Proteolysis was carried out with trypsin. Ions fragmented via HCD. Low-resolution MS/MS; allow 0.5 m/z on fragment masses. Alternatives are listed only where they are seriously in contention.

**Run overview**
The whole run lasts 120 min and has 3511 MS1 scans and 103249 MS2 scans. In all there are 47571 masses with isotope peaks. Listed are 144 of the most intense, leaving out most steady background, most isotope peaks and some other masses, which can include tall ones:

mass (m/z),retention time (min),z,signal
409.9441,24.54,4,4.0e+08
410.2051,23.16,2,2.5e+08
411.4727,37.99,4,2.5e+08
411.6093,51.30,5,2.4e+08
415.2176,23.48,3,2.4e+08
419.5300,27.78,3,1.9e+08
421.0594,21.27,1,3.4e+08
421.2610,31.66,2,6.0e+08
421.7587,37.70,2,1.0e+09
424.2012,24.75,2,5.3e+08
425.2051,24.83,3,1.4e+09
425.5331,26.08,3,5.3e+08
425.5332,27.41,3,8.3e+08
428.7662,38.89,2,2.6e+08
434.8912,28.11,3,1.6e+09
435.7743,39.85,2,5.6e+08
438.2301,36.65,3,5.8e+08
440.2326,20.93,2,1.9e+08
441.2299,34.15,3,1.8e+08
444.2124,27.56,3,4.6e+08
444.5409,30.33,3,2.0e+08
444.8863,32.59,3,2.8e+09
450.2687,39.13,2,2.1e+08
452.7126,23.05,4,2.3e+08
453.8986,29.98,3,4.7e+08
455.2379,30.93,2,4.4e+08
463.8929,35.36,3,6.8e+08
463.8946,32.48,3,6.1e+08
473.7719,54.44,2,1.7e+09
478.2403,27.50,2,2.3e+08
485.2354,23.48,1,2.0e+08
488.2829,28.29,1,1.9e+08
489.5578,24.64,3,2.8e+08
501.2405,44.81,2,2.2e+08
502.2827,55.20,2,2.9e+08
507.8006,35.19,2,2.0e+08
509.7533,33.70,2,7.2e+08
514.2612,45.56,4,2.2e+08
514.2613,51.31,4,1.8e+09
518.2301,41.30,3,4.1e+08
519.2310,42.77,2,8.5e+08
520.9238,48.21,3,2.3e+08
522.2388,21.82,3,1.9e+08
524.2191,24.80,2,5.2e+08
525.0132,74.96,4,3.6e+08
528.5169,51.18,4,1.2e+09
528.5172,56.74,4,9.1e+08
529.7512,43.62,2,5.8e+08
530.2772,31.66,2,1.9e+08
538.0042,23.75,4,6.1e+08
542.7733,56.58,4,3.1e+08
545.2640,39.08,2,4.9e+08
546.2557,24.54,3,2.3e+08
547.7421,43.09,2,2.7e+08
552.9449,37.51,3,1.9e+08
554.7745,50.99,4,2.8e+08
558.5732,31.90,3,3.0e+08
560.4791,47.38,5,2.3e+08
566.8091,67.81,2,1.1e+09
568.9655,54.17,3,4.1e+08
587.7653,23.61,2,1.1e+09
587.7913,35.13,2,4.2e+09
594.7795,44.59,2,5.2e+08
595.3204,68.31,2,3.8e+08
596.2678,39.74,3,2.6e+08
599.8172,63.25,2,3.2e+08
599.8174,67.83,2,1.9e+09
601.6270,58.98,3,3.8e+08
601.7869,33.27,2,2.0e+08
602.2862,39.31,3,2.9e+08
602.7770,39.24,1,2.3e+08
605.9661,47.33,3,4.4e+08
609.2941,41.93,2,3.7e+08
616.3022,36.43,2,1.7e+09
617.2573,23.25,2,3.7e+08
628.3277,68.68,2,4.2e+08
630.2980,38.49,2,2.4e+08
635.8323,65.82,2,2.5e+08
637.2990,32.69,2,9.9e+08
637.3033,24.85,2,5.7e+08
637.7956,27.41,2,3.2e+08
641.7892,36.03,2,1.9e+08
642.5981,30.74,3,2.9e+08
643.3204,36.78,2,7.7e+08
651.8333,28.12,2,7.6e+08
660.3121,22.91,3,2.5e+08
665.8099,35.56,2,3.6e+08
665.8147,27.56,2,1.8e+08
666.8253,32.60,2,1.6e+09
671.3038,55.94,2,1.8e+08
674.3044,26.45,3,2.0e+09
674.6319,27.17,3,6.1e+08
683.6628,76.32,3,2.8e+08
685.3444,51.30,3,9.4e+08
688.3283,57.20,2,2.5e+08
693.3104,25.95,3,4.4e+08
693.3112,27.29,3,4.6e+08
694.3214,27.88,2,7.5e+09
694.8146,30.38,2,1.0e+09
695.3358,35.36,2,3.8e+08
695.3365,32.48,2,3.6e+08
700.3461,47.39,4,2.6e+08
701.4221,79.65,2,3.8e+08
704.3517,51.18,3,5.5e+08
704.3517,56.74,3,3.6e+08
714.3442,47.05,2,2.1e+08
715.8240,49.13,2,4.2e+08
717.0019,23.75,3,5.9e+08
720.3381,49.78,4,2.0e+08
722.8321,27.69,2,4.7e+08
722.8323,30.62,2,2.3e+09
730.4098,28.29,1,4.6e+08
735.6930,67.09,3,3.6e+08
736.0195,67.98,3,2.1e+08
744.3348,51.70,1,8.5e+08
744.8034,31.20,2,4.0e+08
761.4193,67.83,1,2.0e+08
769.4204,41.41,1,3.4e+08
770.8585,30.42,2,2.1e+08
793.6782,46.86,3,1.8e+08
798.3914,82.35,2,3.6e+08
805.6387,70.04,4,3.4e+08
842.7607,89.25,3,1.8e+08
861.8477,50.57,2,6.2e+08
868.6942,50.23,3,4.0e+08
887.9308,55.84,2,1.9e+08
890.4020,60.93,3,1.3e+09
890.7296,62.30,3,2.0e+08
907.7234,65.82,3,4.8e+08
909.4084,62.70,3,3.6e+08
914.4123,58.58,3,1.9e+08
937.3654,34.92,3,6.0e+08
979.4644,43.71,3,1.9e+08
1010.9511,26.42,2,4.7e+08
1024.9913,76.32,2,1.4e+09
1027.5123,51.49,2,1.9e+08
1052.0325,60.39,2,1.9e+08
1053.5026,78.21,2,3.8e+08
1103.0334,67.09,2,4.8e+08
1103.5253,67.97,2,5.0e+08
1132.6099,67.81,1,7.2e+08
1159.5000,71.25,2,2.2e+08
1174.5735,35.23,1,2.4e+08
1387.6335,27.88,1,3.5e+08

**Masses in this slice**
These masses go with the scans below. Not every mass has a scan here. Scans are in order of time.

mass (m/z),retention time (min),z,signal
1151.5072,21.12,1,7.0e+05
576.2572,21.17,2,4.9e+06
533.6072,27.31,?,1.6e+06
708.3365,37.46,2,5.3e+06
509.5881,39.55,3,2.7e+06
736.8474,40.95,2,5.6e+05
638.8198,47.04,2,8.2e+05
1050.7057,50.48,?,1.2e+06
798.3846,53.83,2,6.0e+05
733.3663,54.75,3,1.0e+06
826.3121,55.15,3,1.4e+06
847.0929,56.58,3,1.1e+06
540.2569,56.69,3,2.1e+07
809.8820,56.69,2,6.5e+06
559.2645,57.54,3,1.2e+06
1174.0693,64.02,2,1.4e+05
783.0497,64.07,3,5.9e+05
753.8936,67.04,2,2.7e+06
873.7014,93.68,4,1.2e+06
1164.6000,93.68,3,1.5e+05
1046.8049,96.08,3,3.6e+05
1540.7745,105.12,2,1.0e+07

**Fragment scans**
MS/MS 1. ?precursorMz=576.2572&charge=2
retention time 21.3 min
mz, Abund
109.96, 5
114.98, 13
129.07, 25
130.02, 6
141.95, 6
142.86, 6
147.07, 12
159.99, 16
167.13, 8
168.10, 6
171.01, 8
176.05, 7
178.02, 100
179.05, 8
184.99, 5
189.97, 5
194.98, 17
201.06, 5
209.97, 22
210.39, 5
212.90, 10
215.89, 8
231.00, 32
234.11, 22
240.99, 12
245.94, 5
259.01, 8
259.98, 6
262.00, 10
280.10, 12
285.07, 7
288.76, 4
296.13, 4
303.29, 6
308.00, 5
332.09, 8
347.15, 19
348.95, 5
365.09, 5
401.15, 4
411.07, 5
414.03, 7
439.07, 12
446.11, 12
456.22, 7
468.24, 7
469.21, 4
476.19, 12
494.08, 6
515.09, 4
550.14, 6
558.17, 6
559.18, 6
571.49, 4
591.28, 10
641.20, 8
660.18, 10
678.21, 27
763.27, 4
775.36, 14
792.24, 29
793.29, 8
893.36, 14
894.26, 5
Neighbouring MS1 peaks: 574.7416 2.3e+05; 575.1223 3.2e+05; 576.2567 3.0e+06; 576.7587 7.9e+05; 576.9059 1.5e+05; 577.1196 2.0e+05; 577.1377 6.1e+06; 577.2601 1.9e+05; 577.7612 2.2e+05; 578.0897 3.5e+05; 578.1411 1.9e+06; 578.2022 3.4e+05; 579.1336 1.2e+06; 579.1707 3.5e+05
Candidate sequences:
1. EETNSDELSK | very high
Peaks accounted for: y1 = 147.07, y2 = 234.11, y3 = 347.15, y4 = 476.19, y5 = 591.28, y5(2+) = 296.13, y6 = 678.21, y7 = 792.24, y8 = 893.36, b2 = 259.01, y1-H2O = 129.07, y6-H2O = 660.18, y7-NH3 = 775.36, b2-H2O = 240.99, b4-H2O = 456.22, a2 = 231.00, a3 = 332.09, a4 = 446.11, y7 13C = 793.29, y8 13C = 894.26

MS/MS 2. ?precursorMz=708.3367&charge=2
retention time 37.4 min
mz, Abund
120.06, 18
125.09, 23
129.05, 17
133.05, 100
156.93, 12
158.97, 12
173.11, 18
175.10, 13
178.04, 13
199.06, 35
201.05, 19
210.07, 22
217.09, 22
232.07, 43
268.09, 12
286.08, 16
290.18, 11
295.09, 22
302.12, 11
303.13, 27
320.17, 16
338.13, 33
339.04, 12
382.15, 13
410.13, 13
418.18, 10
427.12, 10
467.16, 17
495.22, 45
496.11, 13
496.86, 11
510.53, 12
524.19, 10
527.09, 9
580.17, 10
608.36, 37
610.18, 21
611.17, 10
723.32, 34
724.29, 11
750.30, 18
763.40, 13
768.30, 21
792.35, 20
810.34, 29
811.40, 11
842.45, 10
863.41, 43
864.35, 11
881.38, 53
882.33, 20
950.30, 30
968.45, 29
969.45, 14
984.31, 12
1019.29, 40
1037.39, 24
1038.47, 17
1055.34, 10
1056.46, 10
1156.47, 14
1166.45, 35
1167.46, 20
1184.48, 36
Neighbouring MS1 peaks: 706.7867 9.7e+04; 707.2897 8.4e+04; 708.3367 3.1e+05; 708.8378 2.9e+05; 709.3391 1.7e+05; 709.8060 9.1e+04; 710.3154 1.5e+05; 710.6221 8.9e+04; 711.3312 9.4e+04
Candidate sequences:
1. ISHELDSVSSEVN | very high
Peaks accounted for: y1 = 133.05, y2 = 232.07, y11(2+) = 608.36, b2 = 201.05, b3 = 338.13, b4 = 467.16, b5 = 580.17, b8 = 881.38, b9 = 968.45, b10 = 1055.34, b11 = 1184.48, b3-H2O = 320.17, b8-H2O = 863.41, b10-H2O = 1037.39, b11-H2O = 1166.45, a2 = 173.11, a11 = 1156.47, b8-H2O 13C = 864.35, b8 13C = 882.33, b9 13C = 969.45, b10-H2O 13C = 1038.47, b11-H2O 13C = 1167.46

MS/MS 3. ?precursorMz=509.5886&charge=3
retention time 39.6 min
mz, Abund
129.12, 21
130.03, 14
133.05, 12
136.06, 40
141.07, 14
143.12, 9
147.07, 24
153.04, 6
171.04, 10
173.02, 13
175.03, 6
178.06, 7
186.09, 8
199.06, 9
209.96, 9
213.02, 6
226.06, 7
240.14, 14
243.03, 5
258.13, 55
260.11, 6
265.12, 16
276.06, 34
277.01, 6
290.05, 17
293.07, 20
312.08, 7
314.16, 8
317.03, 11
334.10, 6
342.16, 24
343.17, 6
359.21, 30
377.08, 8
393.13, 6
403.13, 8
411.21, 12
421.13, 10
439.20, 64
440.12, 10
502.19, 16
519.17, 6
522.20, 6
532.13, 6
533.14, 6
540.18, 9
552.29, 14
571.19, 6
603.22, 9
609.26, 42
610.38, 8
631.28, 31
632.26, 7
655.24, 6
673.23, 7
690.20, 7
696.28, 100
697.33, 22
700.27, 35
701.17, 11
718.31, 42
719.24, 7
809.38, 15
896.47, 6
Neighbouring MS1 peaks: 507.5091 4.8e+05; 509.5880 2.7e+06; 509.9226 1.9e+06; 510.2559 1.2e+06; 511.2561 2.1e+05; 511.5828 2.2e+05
Candidate sequences:
1. [Carbamidomethyl]-KGVC[Carbamidomethyl]ESISGIYEK | moderate
Peaks accounted for: y1 = 147.07, y2 = 276.06, y3 = 439.20, y4 = 552.29, y5 = 609.26, y6 = 696.28, y7 = 809.38, y8 = 896.47, b1 = 186.09, b2 = 243.03, b3 = 342.16, b4 = 502.19, b5 = 631.28, b6 = 718.31, y1-H2O = 129.12, y2-H2O = 258.13, y3-H2O = 421.13, b2-NH3 = 226.06, b6-H2O = 700.27, a3 = 314.16, a5 = 603.22, imm Y = 136.06, y3 13C = 440.12, y5 13C = 610.38, b5 13C = 632.26, y6 13C = 697.33, b6-H2O 13C = 701.17, b6 13C = 719.24

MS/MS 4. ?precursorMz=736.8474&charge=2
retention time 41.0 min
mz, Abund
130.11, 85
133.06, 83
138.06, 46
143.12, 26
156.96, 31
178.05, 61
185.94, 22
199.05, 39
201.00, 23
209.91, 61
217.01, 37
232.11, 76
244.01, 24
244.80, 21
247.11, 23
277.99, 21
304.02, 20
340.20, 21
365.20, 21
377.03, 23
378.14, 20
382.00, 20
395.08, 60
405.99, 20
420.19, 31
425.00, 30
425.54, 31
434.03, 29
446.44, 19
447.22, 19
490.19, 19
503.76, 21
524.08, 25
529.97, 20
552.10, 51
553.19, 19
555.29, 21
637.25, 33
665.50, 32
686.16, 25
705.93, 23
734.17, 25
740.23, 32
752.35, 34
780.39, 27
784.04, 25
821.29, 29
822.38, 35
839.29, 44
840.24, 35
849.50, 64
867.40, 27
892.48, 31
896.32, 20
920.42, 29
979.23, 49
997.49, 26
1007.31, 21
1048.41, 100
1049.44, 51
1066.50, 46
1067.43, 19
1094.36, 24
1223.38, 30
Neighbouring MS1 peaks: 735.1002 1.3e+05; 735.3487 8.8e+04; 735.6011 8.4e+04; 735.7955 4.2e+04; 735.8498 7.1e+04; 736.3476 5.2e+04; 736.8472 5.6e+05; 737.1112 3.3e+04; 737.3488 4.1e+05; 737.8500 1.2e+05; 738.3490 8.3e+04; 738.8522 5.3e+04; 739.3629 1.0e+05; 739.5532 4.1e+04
Against scan 2, the neutral mass is about 57.02 Da heavier. The peaks in common include scan 2's b2, y1 and y2. Shifted by that mass: that scan's b3 to 395.08, b4 to 524.08, b5 to 637.25.
Candidate sequences:
1. ISH[Carbamidomethyl]ELDSVSSEVN | low
2. [Carbamidomethyl]-ISHELDSVSSEVN | very low
Peaks accounted for, taking the likeliest candidate: y1 = 133.06, y2 = 232.11, b2 = 201.00, b3 = 395.08, b4 = 524.08, b5 = 637.25, b6 = 752.35, b7 = 839.29, b7(2+) = 420.19, b7-H2O = 821.29, b8-H2O = 920.42, a9 = 997.49

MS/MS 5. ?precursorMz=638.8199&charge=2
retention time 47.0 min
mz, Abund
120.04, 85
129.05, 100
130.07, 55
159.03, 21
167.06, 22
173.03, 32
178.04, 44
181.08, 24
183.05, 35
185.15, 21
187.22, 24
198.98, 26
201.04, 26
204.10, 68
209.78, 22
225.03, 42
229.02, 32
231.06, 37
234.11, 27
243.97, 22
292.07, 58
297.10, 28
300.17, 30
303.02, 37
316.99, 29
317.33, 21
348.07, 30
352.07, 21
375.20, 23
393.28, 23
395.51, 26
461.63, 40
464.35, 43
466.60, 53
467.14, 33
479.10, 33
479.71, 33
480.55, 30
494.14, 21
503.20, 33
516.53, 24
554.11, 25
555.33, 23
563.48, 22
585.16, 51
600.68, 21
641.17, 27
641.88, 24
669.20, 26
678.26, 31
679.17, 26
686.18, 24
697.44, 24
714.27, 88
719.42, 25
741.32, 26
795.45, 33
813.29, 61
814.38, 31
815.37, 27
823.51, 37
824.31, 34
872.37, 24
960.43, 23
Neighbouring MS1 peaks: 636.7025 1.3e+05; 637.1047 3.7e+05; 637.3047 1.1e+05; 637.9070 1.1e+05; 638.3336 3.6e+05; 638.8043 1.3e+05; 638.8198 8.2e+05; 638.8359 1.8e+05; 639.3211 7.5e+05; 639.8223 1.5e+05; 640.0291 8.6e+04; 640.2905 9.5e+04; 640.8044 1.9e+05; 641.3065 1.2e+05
Candidate sequences:
1. [Carbamidomethyl]-DFHQEVFLGK | low
2. D[Carbamidomethyl]FHQEVFLGK | very low
3. DFH[Carbamidomethyl]QEVFLGK | very low
Peaks accounted for, taking the likeliest candidate: y2 = 204.10, y3 = 317.33, y4 = 464.35, y5 = 563.48, y8(2+) = 479.71, b1 = 173.03, b4 = 585.16, b5 = 714.27, b6 = 813.29, b7 = 960.43, y1-H2O = 129.05, a2 = 292.07, imm F = 120.04, b6 13C = 814.38

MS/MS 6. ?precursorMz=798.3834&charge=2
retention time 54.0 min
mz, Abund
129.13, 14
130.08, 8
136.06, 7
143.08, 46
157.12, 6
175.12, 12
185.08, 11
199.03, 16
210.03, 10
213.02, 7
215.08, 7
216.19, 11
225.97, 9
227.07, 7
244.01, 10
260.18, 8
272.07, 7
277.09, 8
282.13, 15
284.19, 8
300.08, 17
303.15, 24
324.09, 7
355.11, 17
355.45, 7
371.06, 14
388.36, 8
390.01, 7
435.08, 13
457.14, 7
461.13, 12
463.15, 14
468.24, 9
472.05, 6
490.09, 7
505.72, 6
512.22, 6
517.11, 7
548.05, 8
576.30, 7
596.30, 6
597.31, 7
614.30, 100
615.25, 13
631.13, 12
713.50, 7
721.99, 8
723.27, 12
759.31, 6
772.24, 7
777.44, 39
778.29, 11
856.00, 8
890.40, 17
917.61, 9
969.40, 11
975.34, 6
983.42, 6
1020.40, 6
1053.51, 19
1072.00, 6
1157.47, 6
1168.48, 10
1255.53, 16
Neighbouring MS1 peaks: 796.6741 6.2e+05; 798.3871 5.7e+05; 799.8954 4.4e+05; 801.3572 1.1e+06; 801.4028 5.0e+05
Candidate sequences:
1. ENPSDYLYPEQLK | very high
Peaks accounted for: y2 = 260.18, y3 = 388.36, y4 = 517.11, y5 = 614.30, y6 = 777.44, y7 = 890.40, y8 = 1053.51, y9 = 1168.48, y10 = 1255.53, b2 = 244.01, y1-H2O = 129.13, y5-H2O = 596.30, y5-NH3 = 597.31, y6-H2O = 759.31, b2-H2O = 225.97, b3-NH3 = 324.09, imm Y = 136.06, y5 13C = 615.25, y6 13C = 778.29

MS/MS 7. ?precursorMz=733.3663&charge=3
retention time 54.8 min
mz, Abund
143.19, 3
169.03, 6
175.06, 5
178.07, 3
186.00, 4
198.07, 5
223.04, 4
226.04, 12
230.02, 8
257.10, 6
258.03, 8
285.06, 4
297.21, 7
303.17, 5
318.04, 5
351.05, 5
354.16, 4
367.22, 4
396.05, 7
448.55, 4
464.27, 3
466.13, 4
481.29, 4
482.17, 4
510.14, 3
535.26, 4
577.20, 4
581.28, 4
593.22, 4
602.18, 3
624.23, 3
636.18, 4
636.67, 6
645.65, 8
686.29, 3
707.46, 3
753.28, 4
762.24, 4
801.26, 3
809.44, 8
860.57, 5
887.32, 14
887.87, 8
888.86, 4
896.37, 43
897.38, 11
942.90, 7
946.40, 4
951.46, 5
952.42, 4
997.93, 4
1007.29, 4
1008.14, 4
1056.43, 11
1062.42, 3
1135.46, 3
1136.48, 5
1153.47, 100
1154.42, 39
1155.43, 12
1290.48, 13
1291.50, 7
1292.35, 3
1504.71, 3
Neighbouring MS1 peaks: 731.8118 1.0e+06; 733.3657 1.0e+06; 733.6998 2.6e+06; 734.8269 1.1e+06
Candidate sequences:
1. APQQGVLTLHPC[Carbamidomethyl]PYSTLC[Carbamidomethyl]R | very high
Peaks accounted for: y1 = 175.06, y5 = 636.18, y7 = 896.37, y8 = 1056.43, y9 = 1153.47, y9(2+) = 577.20, y10 = 1290.48, y10(2+) = 645.65, y12 = 1504.71, y13(2+) = 809.44, y15(2+) = 887.32, y16(2+) = 951.46, b2 = 169.03, b3 = 297.21, b5 = 482.17, b6 = 581.28, y2-NH3 = 318.04, y9-H2O = 1135.46, y9-NH3 = 1136.48, b5-H2O = 464.27, y7 13C = 897.38, y9 13C = 1154.42, y10 13C = 1291.50

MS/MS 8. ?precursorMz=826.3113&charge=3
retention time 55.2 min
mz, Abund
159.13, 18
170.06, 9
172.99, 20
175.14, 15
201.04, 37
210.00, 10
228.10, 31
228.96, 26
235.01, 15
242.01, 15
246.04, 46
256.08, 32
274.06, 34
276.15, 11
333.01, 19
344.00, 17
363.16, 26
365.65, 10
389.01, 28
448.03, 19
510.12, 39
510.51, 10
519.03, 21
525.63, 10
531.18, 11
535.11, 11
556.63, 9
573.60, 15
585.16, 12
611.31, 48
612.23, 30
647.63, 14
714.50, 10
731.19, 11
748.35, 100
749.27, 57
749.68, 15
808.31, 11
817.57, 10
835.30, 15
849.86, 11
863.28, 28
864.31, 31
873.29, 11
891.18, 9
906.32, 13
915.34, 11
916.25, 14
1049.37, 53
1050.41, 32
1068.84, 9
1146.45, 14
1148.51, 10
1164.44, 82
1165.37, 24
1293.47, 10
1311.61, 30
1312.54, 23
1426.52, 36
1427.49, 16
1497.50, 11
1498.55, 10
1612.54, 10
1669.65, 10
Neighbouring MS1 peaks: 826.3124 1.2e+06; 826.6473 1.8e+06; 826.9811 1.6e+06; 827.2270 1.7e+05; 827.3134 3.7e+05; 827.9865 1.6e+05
Candidate sequences:
1. [Carbamidomethyl]-SEDGSDC[Carbamidomethyl]GDADFDWDHTFSTR | moderate
2. SE[Carbamidomethyl]DGSDC[Carbamidomethyl]GDADFDWDHTFSTR | very low
Peaks accounted for, taking the likeliest candidate: y1 = 175.14, y2 = 276.15, y3 = 363.16, y4 = 510.12, y5 = 611.31, y6 = 748.35, y7 = 863.28, y8 = 1049.37, y9 = 1164.44, y10 = 1311.61, y11 = 1426.52, y12 = 1497.50, y12(2+) = 749.68, y13 = 1612.54, y14 = 1669.65, y14(2+) = 835.30, y15(2+) = 915.34, b2 = 274.06, b3 = 389.01, y6-NH3 = 731.19, y9-H2O = 1146.45, y10-H2O = 1293.47, y15-H2O(2+) = 906.32, a2 = 246.04, b2-H2O or y4(2+) = 256.08, imm W = 159.13, y8 13C = 1050.41, y9 13C = 1165.37, y10 13C = 1312.54, y11 13C = 1427.49, y12 13C = 1498.55

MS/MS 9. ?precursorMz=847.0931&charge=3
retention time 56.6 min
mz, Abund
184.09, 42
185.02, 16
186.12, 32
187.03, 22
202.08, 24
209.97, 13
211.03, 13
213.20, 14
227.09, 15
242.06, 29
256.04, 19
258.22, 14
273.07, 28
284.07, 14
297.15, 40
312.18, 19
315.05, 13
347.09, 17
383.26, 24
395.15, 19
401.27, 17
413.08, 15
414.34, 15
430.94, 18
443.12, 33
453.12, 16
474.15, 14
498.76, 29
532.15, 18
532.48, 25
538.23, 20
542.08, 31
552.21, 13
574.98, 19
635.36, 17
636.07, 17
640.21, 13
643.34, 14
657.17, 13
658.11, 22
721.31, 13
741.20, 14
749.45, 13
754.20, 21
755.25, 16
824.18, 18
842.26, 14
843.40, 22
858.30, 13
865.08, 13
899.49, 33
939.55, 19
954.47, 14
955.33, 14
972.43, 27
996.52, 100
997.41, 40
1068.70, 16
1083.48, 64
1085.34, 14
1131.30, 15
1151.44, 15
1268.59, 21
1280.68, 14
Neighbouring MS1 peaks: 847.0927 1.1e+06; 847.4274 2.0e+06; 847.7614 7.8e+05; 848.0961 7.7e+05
Candidate sequences:
1. [Carbamidomethyl]-GSIQVDGEELVSGQSPGPNVAVNTK | moderate
Peaks accounted for: y5 = 532.15, y9 = 899.49, y10 = 996.52, y10(2+) = 498.76, y11 = 1083.48, y13 = 1268.59, b2 = 202.08, b3 = 315.05, b4 = 443.12, b6 = 657.17, b8 = 843.40, b9 = 972.43, b2-H2O = 184.09, b3-H2O = 297.15, b5 or y11(2+) = 542.08, b9-NH3 or b19(2+) = 955.33, y10 13C = 997.41

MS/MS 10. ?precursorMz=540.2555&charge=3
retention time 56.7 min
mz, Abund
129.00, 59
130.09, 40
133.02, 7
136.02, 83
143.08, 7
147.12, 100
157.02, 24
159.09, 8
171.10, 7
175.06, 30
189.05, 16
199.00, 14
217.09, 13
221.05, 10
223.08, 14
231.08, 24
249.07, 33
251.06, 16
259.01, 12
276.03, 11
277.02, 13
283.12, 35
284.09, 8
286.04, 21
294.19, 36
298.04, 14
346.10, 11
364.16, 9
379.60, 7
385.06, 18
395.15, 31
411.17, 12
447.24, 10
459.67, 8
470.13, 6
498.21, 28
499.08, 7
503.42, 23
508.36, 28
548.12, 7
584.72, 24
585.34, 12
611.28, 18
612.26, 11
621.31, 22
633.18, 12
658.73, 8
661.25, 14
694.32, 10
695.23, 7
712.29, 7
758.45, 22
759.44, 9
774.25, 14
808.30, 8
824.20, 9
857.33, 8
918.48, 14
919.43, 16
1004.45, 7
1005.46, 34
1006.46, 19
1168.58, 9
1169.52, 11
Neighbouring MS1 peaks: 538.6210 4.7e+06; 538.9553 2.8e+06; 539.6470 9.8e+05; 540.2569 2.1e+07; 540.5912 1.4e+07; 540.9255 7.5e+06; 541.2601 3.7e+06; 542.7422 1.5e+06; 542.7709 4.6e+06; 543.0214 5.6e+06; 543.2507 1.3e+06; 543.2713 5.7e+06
Candidate sequences:
1. SSEFYSC[Carbamidomethyl]HLITFK | very high
Peaks accounted for: y1 = 147.12, y2 = 294.19, y3 = 395.15, y4 = 508.36, y5 = 621.31, y6 = 758.45, y6(2+) = 379.60, y7 = 918.48, y7(2+) = 459.67, y8 = 1005.46, y8(2+) = 503.42, y9 = 1168.58, y9(2+) = 584.72, y10(2+) = 658.73, b2 = 175.06, y1-H2O = 129.00, b2-H2O = 157.02, b3-H2O = 286.04, imm Y = 136.02, y6 13C = 759.44, y8 13C = 1006.46

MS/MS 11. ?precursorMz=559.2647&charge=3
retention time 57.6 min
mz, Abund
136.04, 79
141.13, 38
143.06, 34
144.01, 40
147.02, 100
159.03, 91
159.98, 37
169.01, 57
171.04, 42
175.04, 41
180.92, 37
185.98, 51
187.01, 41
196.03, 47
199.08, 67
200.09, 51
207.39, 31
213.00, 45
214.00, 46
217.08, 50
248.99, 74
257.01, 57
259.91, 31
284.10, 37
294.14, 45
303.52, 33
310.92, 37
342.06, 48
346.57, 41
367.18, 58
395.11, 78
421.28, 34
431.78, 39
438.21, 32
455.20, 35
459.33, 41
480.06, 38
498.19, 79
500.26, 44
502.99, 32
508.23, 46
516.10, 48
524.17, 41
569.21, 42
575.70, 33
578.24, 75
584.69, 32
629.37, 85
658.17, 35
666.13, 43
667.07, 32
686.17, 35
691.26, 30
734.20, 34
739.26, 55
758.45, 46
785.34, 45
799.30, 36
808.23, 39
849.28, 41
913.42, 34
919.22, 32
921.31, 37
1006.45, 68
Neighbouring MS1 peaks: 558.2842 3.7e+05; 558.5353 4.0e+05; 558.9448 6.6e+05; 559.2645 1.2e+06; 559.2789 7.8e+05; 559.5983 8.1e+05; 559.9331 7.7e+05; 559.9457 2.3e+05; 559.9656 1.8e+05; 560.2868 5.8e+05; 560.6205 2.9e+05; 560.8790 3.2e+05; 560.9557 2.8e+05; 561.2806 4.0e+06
Compared with scan 10, this peptide measures about 57.03 Da heavier. The peaks in common include that scan's y1, y2, y3 and y6.
Candidate sequences:
1. [Carbamidomethyl]-SSEFYSC[Carbamidomethyl]HLITFK | moderate
2. SSE[Carbamidomethyl]FYSC[Carbamidomethyl]HLITFK | very low
Peaks accounted for, taking the likeliest candidate: y1 = 147.02, y2 = 294.14, y3 = 395.11, y6 = 758.45, y10(2+) = 658.17, y4 or b4 = 508.23, b9(2+) or y9(2+) = 584.69, imm Y = 136.04

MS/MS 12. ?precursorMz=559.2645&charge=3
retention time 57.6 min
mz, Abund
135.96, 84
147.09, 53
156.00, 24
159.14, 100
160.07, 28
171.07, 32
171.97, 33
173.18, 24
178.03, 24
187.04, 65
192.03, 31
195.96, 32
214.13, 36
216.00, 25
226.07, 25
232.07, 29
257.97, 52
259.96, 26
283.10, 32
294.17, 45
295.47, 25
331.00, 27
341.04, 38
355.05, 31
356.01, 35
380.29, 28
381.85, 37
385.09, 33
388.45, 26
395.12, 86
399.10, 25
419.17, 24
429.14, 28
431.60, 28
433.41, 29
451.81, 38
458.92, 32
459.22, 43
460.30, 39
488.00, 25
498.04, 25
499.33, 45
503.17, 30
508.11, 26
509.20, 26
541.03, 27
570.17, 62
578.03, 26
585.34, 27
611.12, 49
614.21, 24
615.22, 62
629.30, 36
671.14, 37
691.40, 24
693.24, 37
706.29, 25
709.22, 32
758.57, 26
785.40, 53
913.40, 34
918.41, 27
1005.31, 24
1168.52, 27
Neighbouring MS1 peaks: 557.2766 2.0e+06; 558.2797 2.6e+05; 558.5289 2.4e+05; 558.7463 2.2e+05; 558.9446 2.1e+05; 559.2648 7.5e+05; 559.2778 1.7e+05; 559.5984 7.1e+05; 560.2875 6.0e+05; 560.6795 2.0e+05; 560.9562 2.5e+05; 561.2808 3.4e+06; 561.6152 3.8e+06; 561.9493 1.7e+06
Against scan 10, this peptide measures about 57.03 Da heavier. Shared peaks include that scan's y1, y2, y3, y6, y8 and y8(2+). Shifted by that mass: scan 10's b2 to 232.07.
Candidate sequences:
1. [Carbamidomethyl]-SSEFYSC[Carbamidomethyl]HLITFK | moderate
Peaks accounted for: y1 = 147.09, y2 = 294.17, y3 = 395.12, y6 = 758.57, y8 = 1005.31, y8(2+) = 503.17, b2 = 232.07, b5 = 671.14, b4 or y4 = 508.11, y7 or b7 = 918.41, y9 or b9 = 1168.52, imm Y = 135.96

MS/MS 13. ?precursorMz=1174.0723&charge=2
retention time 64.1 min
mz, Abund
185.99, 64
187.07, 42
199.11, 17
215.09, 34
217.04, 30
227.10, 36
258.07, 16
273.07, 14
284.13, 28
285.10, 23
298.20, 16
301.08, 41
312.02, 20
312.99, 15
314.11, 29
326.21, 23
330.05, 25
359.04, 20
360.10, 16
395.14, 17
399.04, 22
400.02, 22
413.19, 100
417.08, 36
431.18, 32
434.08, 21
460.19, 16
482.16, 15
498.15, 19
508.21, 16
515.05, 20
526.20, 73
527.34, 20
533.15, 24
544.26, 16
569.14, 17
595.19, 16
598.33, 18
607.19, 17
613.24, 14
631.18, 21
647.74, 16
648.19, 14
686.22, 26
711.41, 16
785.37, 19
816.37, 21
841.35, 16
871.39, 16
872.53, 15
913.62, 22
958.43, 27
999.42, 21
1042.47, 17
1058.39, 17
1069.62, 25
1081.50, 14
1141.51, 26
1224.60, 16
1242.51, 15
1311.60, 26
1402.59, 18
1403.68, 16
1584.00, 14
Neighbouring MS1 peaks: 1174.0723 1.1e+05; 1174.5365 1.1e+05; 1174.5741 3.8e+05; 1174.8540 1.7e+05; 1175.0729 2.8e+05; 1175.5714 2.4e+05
Candidate sequences:
1. DTLTISGKPEVTC[Carbamidomethyl]VVVDVGQDD | very high
Peaks accounted for: y4 = 434.08, y5 = 533.15, y6 = 648.19, b2 = 217.04, b3 = 330.05, b4 = 431.18, b5 = 544.26, b8 = 816.37, b10 = 1042.47, b11 = 1141.51, b12 = 1242.51, b13 = 1402.59, y3-H2O = 359.04, y4-NH3 = 417.08, y5-H2O = 515.05, b3-H2O = 312.02, b4-H2O = 413.19, b5-H2O = 526.20, b6-H2O = 613.24, b12-H2O = 1224.60, b6 or y6-NH3 = 631.18, b5-H2O 13C = 527.34, b13 13C = 1403.68

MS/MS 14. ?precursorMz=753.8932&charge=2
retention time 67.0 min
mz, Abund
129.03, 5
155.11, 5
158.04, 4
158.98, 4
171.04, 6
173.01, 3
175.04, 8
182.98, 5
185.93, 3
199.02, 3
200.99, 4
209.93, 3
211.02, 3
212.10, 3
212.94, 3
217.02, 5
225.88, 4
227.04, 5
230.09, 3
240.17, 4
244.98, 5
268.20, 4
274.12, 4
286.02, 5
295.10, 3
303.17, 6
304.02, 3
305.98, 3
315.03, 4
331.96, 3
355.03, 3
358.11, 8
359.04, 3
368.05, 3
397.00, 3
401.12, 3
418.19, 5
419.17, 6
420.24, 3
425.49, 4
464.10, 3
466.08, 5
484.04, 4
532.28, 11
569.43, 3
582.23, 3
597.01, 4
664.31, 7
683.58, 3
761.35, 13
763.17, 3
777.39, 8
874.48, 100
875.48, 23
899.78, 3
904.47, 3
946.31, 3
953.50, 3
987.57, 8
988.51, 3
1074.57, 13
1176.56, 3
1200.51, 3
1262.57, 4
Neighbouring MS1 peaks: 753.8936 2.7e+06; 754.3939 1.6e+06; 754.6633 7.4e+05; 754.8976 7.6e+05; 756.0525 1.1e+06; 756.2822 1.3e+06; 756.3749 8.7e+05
Candidate sequences:
1. EDSTSLPLFVGSVR | very high
Peaks accounted for: y1 = 175.04, y2 = 274.12, y4 = 418.19, y6 = 664.31, y7 = 777.39, y8 = 874.48, y9 = 987.57, y10 = 1074.57, y12 = 1262.57, b2 = 244.98, b3 = 331.96, y1-NH3 = 158.04, y4-NH3 = 401.12, b2-H2O = 227.04, a2 = 217.02, y8 13C = 875.48, y9 13C = 988.51

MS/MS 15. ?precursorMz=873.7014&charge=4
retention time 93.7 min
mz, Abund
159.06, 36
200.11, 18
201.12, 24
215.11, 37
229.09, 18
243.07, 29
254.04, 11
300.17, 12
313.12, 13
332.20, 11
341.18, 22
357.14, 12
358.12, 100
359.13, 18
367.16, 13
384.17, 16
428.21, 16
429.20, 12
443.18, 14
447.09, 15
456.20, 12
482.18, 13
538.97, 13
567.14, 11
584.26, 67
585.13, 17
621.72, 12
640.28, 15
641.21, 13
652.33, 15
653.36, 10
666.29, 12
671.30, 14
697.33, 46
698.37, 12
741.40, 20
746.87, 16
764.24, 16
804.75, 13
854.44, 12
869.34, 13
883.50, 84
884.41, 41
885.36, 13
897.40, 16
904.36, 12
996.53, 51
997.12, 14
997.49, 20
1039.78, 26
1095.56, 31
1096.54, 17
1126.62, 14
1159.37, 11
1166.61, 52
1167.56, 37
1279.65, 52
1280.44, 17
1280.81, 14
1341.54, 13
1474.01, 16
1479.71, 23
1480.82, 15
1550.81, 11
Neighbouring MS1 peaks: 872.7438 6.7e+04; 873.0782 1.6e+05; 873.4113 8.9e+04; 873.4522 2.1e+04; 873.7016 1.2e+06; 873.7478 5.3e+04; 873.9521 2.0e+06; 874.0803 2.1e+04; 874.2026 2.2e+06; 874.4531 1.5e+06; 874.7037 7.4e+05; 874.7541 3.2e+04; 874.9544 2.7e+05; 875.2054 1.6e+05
Candidate sequences:
1. LEDIQAALPDKDANSSSWATVLAVLWLHDNAK | very high
Peaks accounted for: y3 = 332.20, y4 = 447.09, y5 = 584.26, y6 = 697.33, y7 = 883.50, y8 = 996.53, y9 = 1095.56, y10 = 1166.61, y11 = 1279.65, y13 = 1479.71, y14 = 1550.81, b2 = 243.07, b3 = 358.12, b5(2+) = 300.17, b7 = 741.40, b8 = 854.44, y2-H2O = 200.11, y2-NH3 = 201.12, b6-H2O = 652.33, a2 = 215.11, a4 = 443.18, imm W = 159.06, b3 13C = 359.13, y5 13C = 585.13, y6 13C = 698.37, y7 13C = 884.41, y9 13C = 1096.54, y10 13C = 1167.56, y13 13C = 1480.82

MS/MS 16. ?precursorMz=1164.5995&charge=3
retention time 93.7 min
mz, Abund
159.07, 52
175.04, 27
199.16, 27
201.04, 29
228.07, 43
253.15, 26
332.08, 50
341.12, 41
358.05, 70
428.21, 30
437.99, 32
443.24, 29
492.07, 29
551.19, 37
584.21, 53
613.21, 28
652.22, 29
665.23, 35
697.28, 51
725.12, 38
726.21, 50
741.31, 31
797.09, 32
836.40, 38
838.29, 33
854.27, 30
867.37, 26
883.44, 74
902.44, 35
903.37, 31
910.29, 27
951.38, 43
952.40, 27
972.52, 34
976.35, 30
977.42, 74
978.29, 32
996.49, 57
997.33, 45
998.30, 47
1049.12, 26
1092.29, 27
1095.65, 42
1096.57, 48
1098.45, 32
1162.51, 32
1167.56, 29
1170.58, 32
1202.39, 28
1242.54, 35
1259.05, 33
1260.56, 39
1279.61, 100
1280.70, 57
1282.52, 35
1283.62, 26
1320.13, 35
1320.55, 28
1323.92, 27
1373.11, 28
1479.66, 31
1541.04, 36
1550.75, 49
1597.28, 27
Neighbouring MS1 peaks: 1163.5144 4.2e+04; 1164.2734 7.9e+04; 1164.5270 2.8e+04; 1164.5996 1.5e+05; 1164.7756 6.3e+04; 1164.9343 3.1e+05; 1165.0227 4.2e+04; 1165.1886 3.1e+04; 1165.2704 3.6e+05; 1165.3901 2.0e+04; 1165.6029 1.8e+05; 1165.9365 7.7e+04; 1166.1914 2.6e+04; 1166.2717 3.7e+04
The same neutral mass as scan 15, at another charge and at about the same time. The peaks in common include scan 15's y5, y6, y7, y8, y9, y11, y13 and y14.
Candidate sequences:
1. LEDIQAALPDKDANSSSWATVLAVLWLHDNAK | high
Peaks accounted for: y3 = 332.08, y5 = 584.21, y6 = 697.28, y7 = 883.44, y8 = 996.49, y9 = 1095.65, y11 = 1279.61, y13 = 1479.66, y14 = 1550.75, y24(2+) = 1320.13, b3 = 358.05, b7 = 741.31, b8 = 854.27, b9 = 951.38, y2-NH3 = 201.04, b6-H2O = 652.22, b8-H2O = 836.40, a4 = 443.24, y20(2+) or b30(3+) = 1092.29, imm W = 159.07, b9 13C = 952.40, y8 13C = 997.33, y11 13C = 1280.70

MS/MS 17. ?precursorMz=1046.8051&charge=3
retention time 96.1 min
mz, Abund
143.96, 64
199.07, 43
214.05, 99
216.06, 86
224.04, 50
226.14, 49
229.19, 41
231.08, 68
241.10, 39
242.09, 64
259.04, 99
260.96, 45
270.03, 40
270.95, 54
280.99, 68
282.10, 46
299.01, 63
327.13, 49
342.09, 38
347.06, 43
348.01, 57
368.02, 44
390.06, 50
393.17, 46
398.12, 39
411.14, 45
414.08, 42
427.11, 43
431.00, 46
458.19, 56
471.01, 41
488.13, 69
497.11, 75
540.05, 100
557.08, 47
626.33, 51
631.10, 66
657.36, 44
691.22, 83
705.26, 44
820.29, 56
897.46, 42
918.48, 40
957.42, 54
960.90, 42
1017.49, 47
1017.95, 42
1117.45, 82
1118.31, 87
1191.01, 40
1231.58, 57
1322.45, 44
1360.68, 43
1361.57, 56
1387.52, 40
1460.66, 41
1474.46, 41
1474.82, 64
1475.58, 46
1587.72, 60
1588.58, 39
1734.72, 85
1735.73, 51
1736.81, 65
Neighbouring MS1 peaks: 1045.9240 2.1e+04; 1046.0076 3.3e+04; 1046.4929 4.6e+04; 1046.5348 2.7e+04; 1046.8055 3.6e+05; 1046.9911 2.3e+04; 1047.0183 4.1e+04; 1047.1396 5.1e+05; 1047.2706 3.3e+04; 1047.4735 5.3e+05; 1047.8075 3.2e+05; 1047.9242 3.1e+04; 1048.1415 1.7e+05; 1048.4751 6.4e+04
Candidate sequences:
1. [Carbamidomethyl]-NSGDGC[Carbamidomethyl]LESQLSVFLDEIC[Carbamidomethyl]HETELSNK | low
2. NSGD[Carbamidomethyl]GC[Carbamidomethyl]LESQLSVFLDEIC[Carbamidomethyl]HETELSNK | very low
Peaks accounted for, taking the likeliest candidate: y2 = 260.96, y3 = 348.01, y6 = 691.22, y7 = 820.29, y8 = 957.42, y9 = 1117.45, y12 = 1474.46, y13 = 1587.72, y14 = 1734.72, y16(2+) = 960.90, y17(2+) = 1017.49, b2 = 259.04, b5 = 488.13, a1 = 143.96, a2 = 231.08, y13 13C = 1588.58, y14 13C = 1735.73

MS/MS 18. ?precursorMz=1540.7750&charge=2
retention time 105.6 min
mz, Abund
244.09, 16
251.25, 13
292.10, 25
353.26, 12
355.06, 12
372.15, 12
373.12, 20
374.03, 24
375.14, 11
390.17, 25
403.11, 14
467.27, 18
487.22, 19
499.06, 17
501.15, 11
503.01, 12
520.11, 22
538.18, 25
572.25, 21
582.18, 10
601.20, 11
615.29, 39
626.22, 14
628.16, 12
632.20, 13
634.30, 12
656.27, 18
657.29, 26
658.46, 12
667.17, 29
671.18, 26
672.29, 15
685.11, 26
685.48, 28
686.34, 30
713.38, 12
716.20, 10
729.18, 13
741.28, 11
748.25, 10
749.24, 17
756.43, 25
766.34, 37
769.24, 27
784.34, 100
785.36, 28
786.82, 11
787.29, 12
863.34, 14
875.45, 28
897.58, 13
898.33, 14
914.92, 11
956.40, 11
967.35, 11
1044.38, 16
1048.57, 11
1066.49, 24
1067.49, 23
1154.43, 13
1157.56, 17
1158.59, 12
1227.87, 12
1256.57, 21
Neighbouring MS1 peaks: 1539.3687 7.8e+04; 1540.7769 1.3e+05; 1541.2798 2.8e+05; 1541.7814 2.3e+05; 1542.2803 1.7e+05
Candidate sequences:
1. LHTDAFVPGQPFELQFLVLENEYQVF | low
Peaks accounted for: b2 = 251.25, b4 = 467.27, b5 = 538.18, b7 = 784.34, b10 = 1066.49, b5-H2O = 520.11, b7-H2O = 766.34, b8-H2O = 863.34, b10-H2O = 1048.57, a6 = 657.29, a7 = 756.43, b6-H2O or y5-H2O = 667.17, y5 or b6 = 685.11, b7 13C = 785.36

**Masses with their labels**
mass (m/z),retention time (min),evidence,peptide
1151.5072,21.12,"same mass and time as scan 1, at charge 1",EETNSDELSK
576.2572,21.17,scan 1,EETNSDELSK
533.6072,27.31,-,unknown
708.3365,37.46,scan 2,ISHELDSVSSEVN
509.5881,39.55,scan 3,[Carbamidomethyl]-KGVC[Carbamidomethyl]ESISGIYEK (uncertain)
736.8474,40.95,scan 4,ISH[Carbamidomethyl]ELDSVSSEVN (uncertain)
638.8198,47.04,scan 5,[Carbamidomethyl]-DFHQEVFLGK (site uncertain)
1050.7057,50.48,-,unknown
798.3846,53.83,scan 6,ENPSDYLYPEQLK
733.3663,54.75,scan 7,APQQGVLTLHPC[Carbamidomethyl]PYSTLC[Carbamidomethyl]R
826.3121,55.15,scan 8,[Carbamidomethyl]-SEDGSDC[Carbamidomethyl]GDADFDWDHTFSTR (uncertain)
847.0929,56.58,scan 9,[Carbamidomethyl]-GSIQVDGEELVSGQSPGPNVAVNTK (uncertain)
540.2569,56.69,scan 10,SSEFYSC[Carbamidomethyl]HLITFK
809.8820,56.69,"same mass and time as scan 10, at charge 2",SSEFYSC[Carbamidomethyl]HLITFK
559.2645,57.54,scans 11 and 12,[Carbamidomethyl]-SSEFYSC[Carbamidomethyl]HLITFK (uncertain)
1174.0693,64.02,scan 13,DTLTISGKPEVTC[Carbamidomethyl]VVVDVGQDD
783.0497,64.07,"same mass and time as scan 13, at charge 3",DTLTISGKPEVTC[Carbamidomethyl]VVVDVGQDD
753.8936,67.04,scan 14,EDSTSLPLFVGSVR
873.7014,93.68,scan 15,LEDIQAALPDKDANSSSWATVLAVLWLHDNAK
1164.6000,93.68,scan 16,LEDIQAALPDKDANSSSWATVLAVLWLHDNAK
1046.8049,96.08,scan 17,[Carbamidomethyl]-NSGDGC[Carbamidomethyl]LESQLSVFLDEIC[Carbamidomethyl]HETELSNK (uncertain)
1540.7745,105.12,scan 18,LHTDAFVPGQPFELQFLVLENEYQVF (only a guess)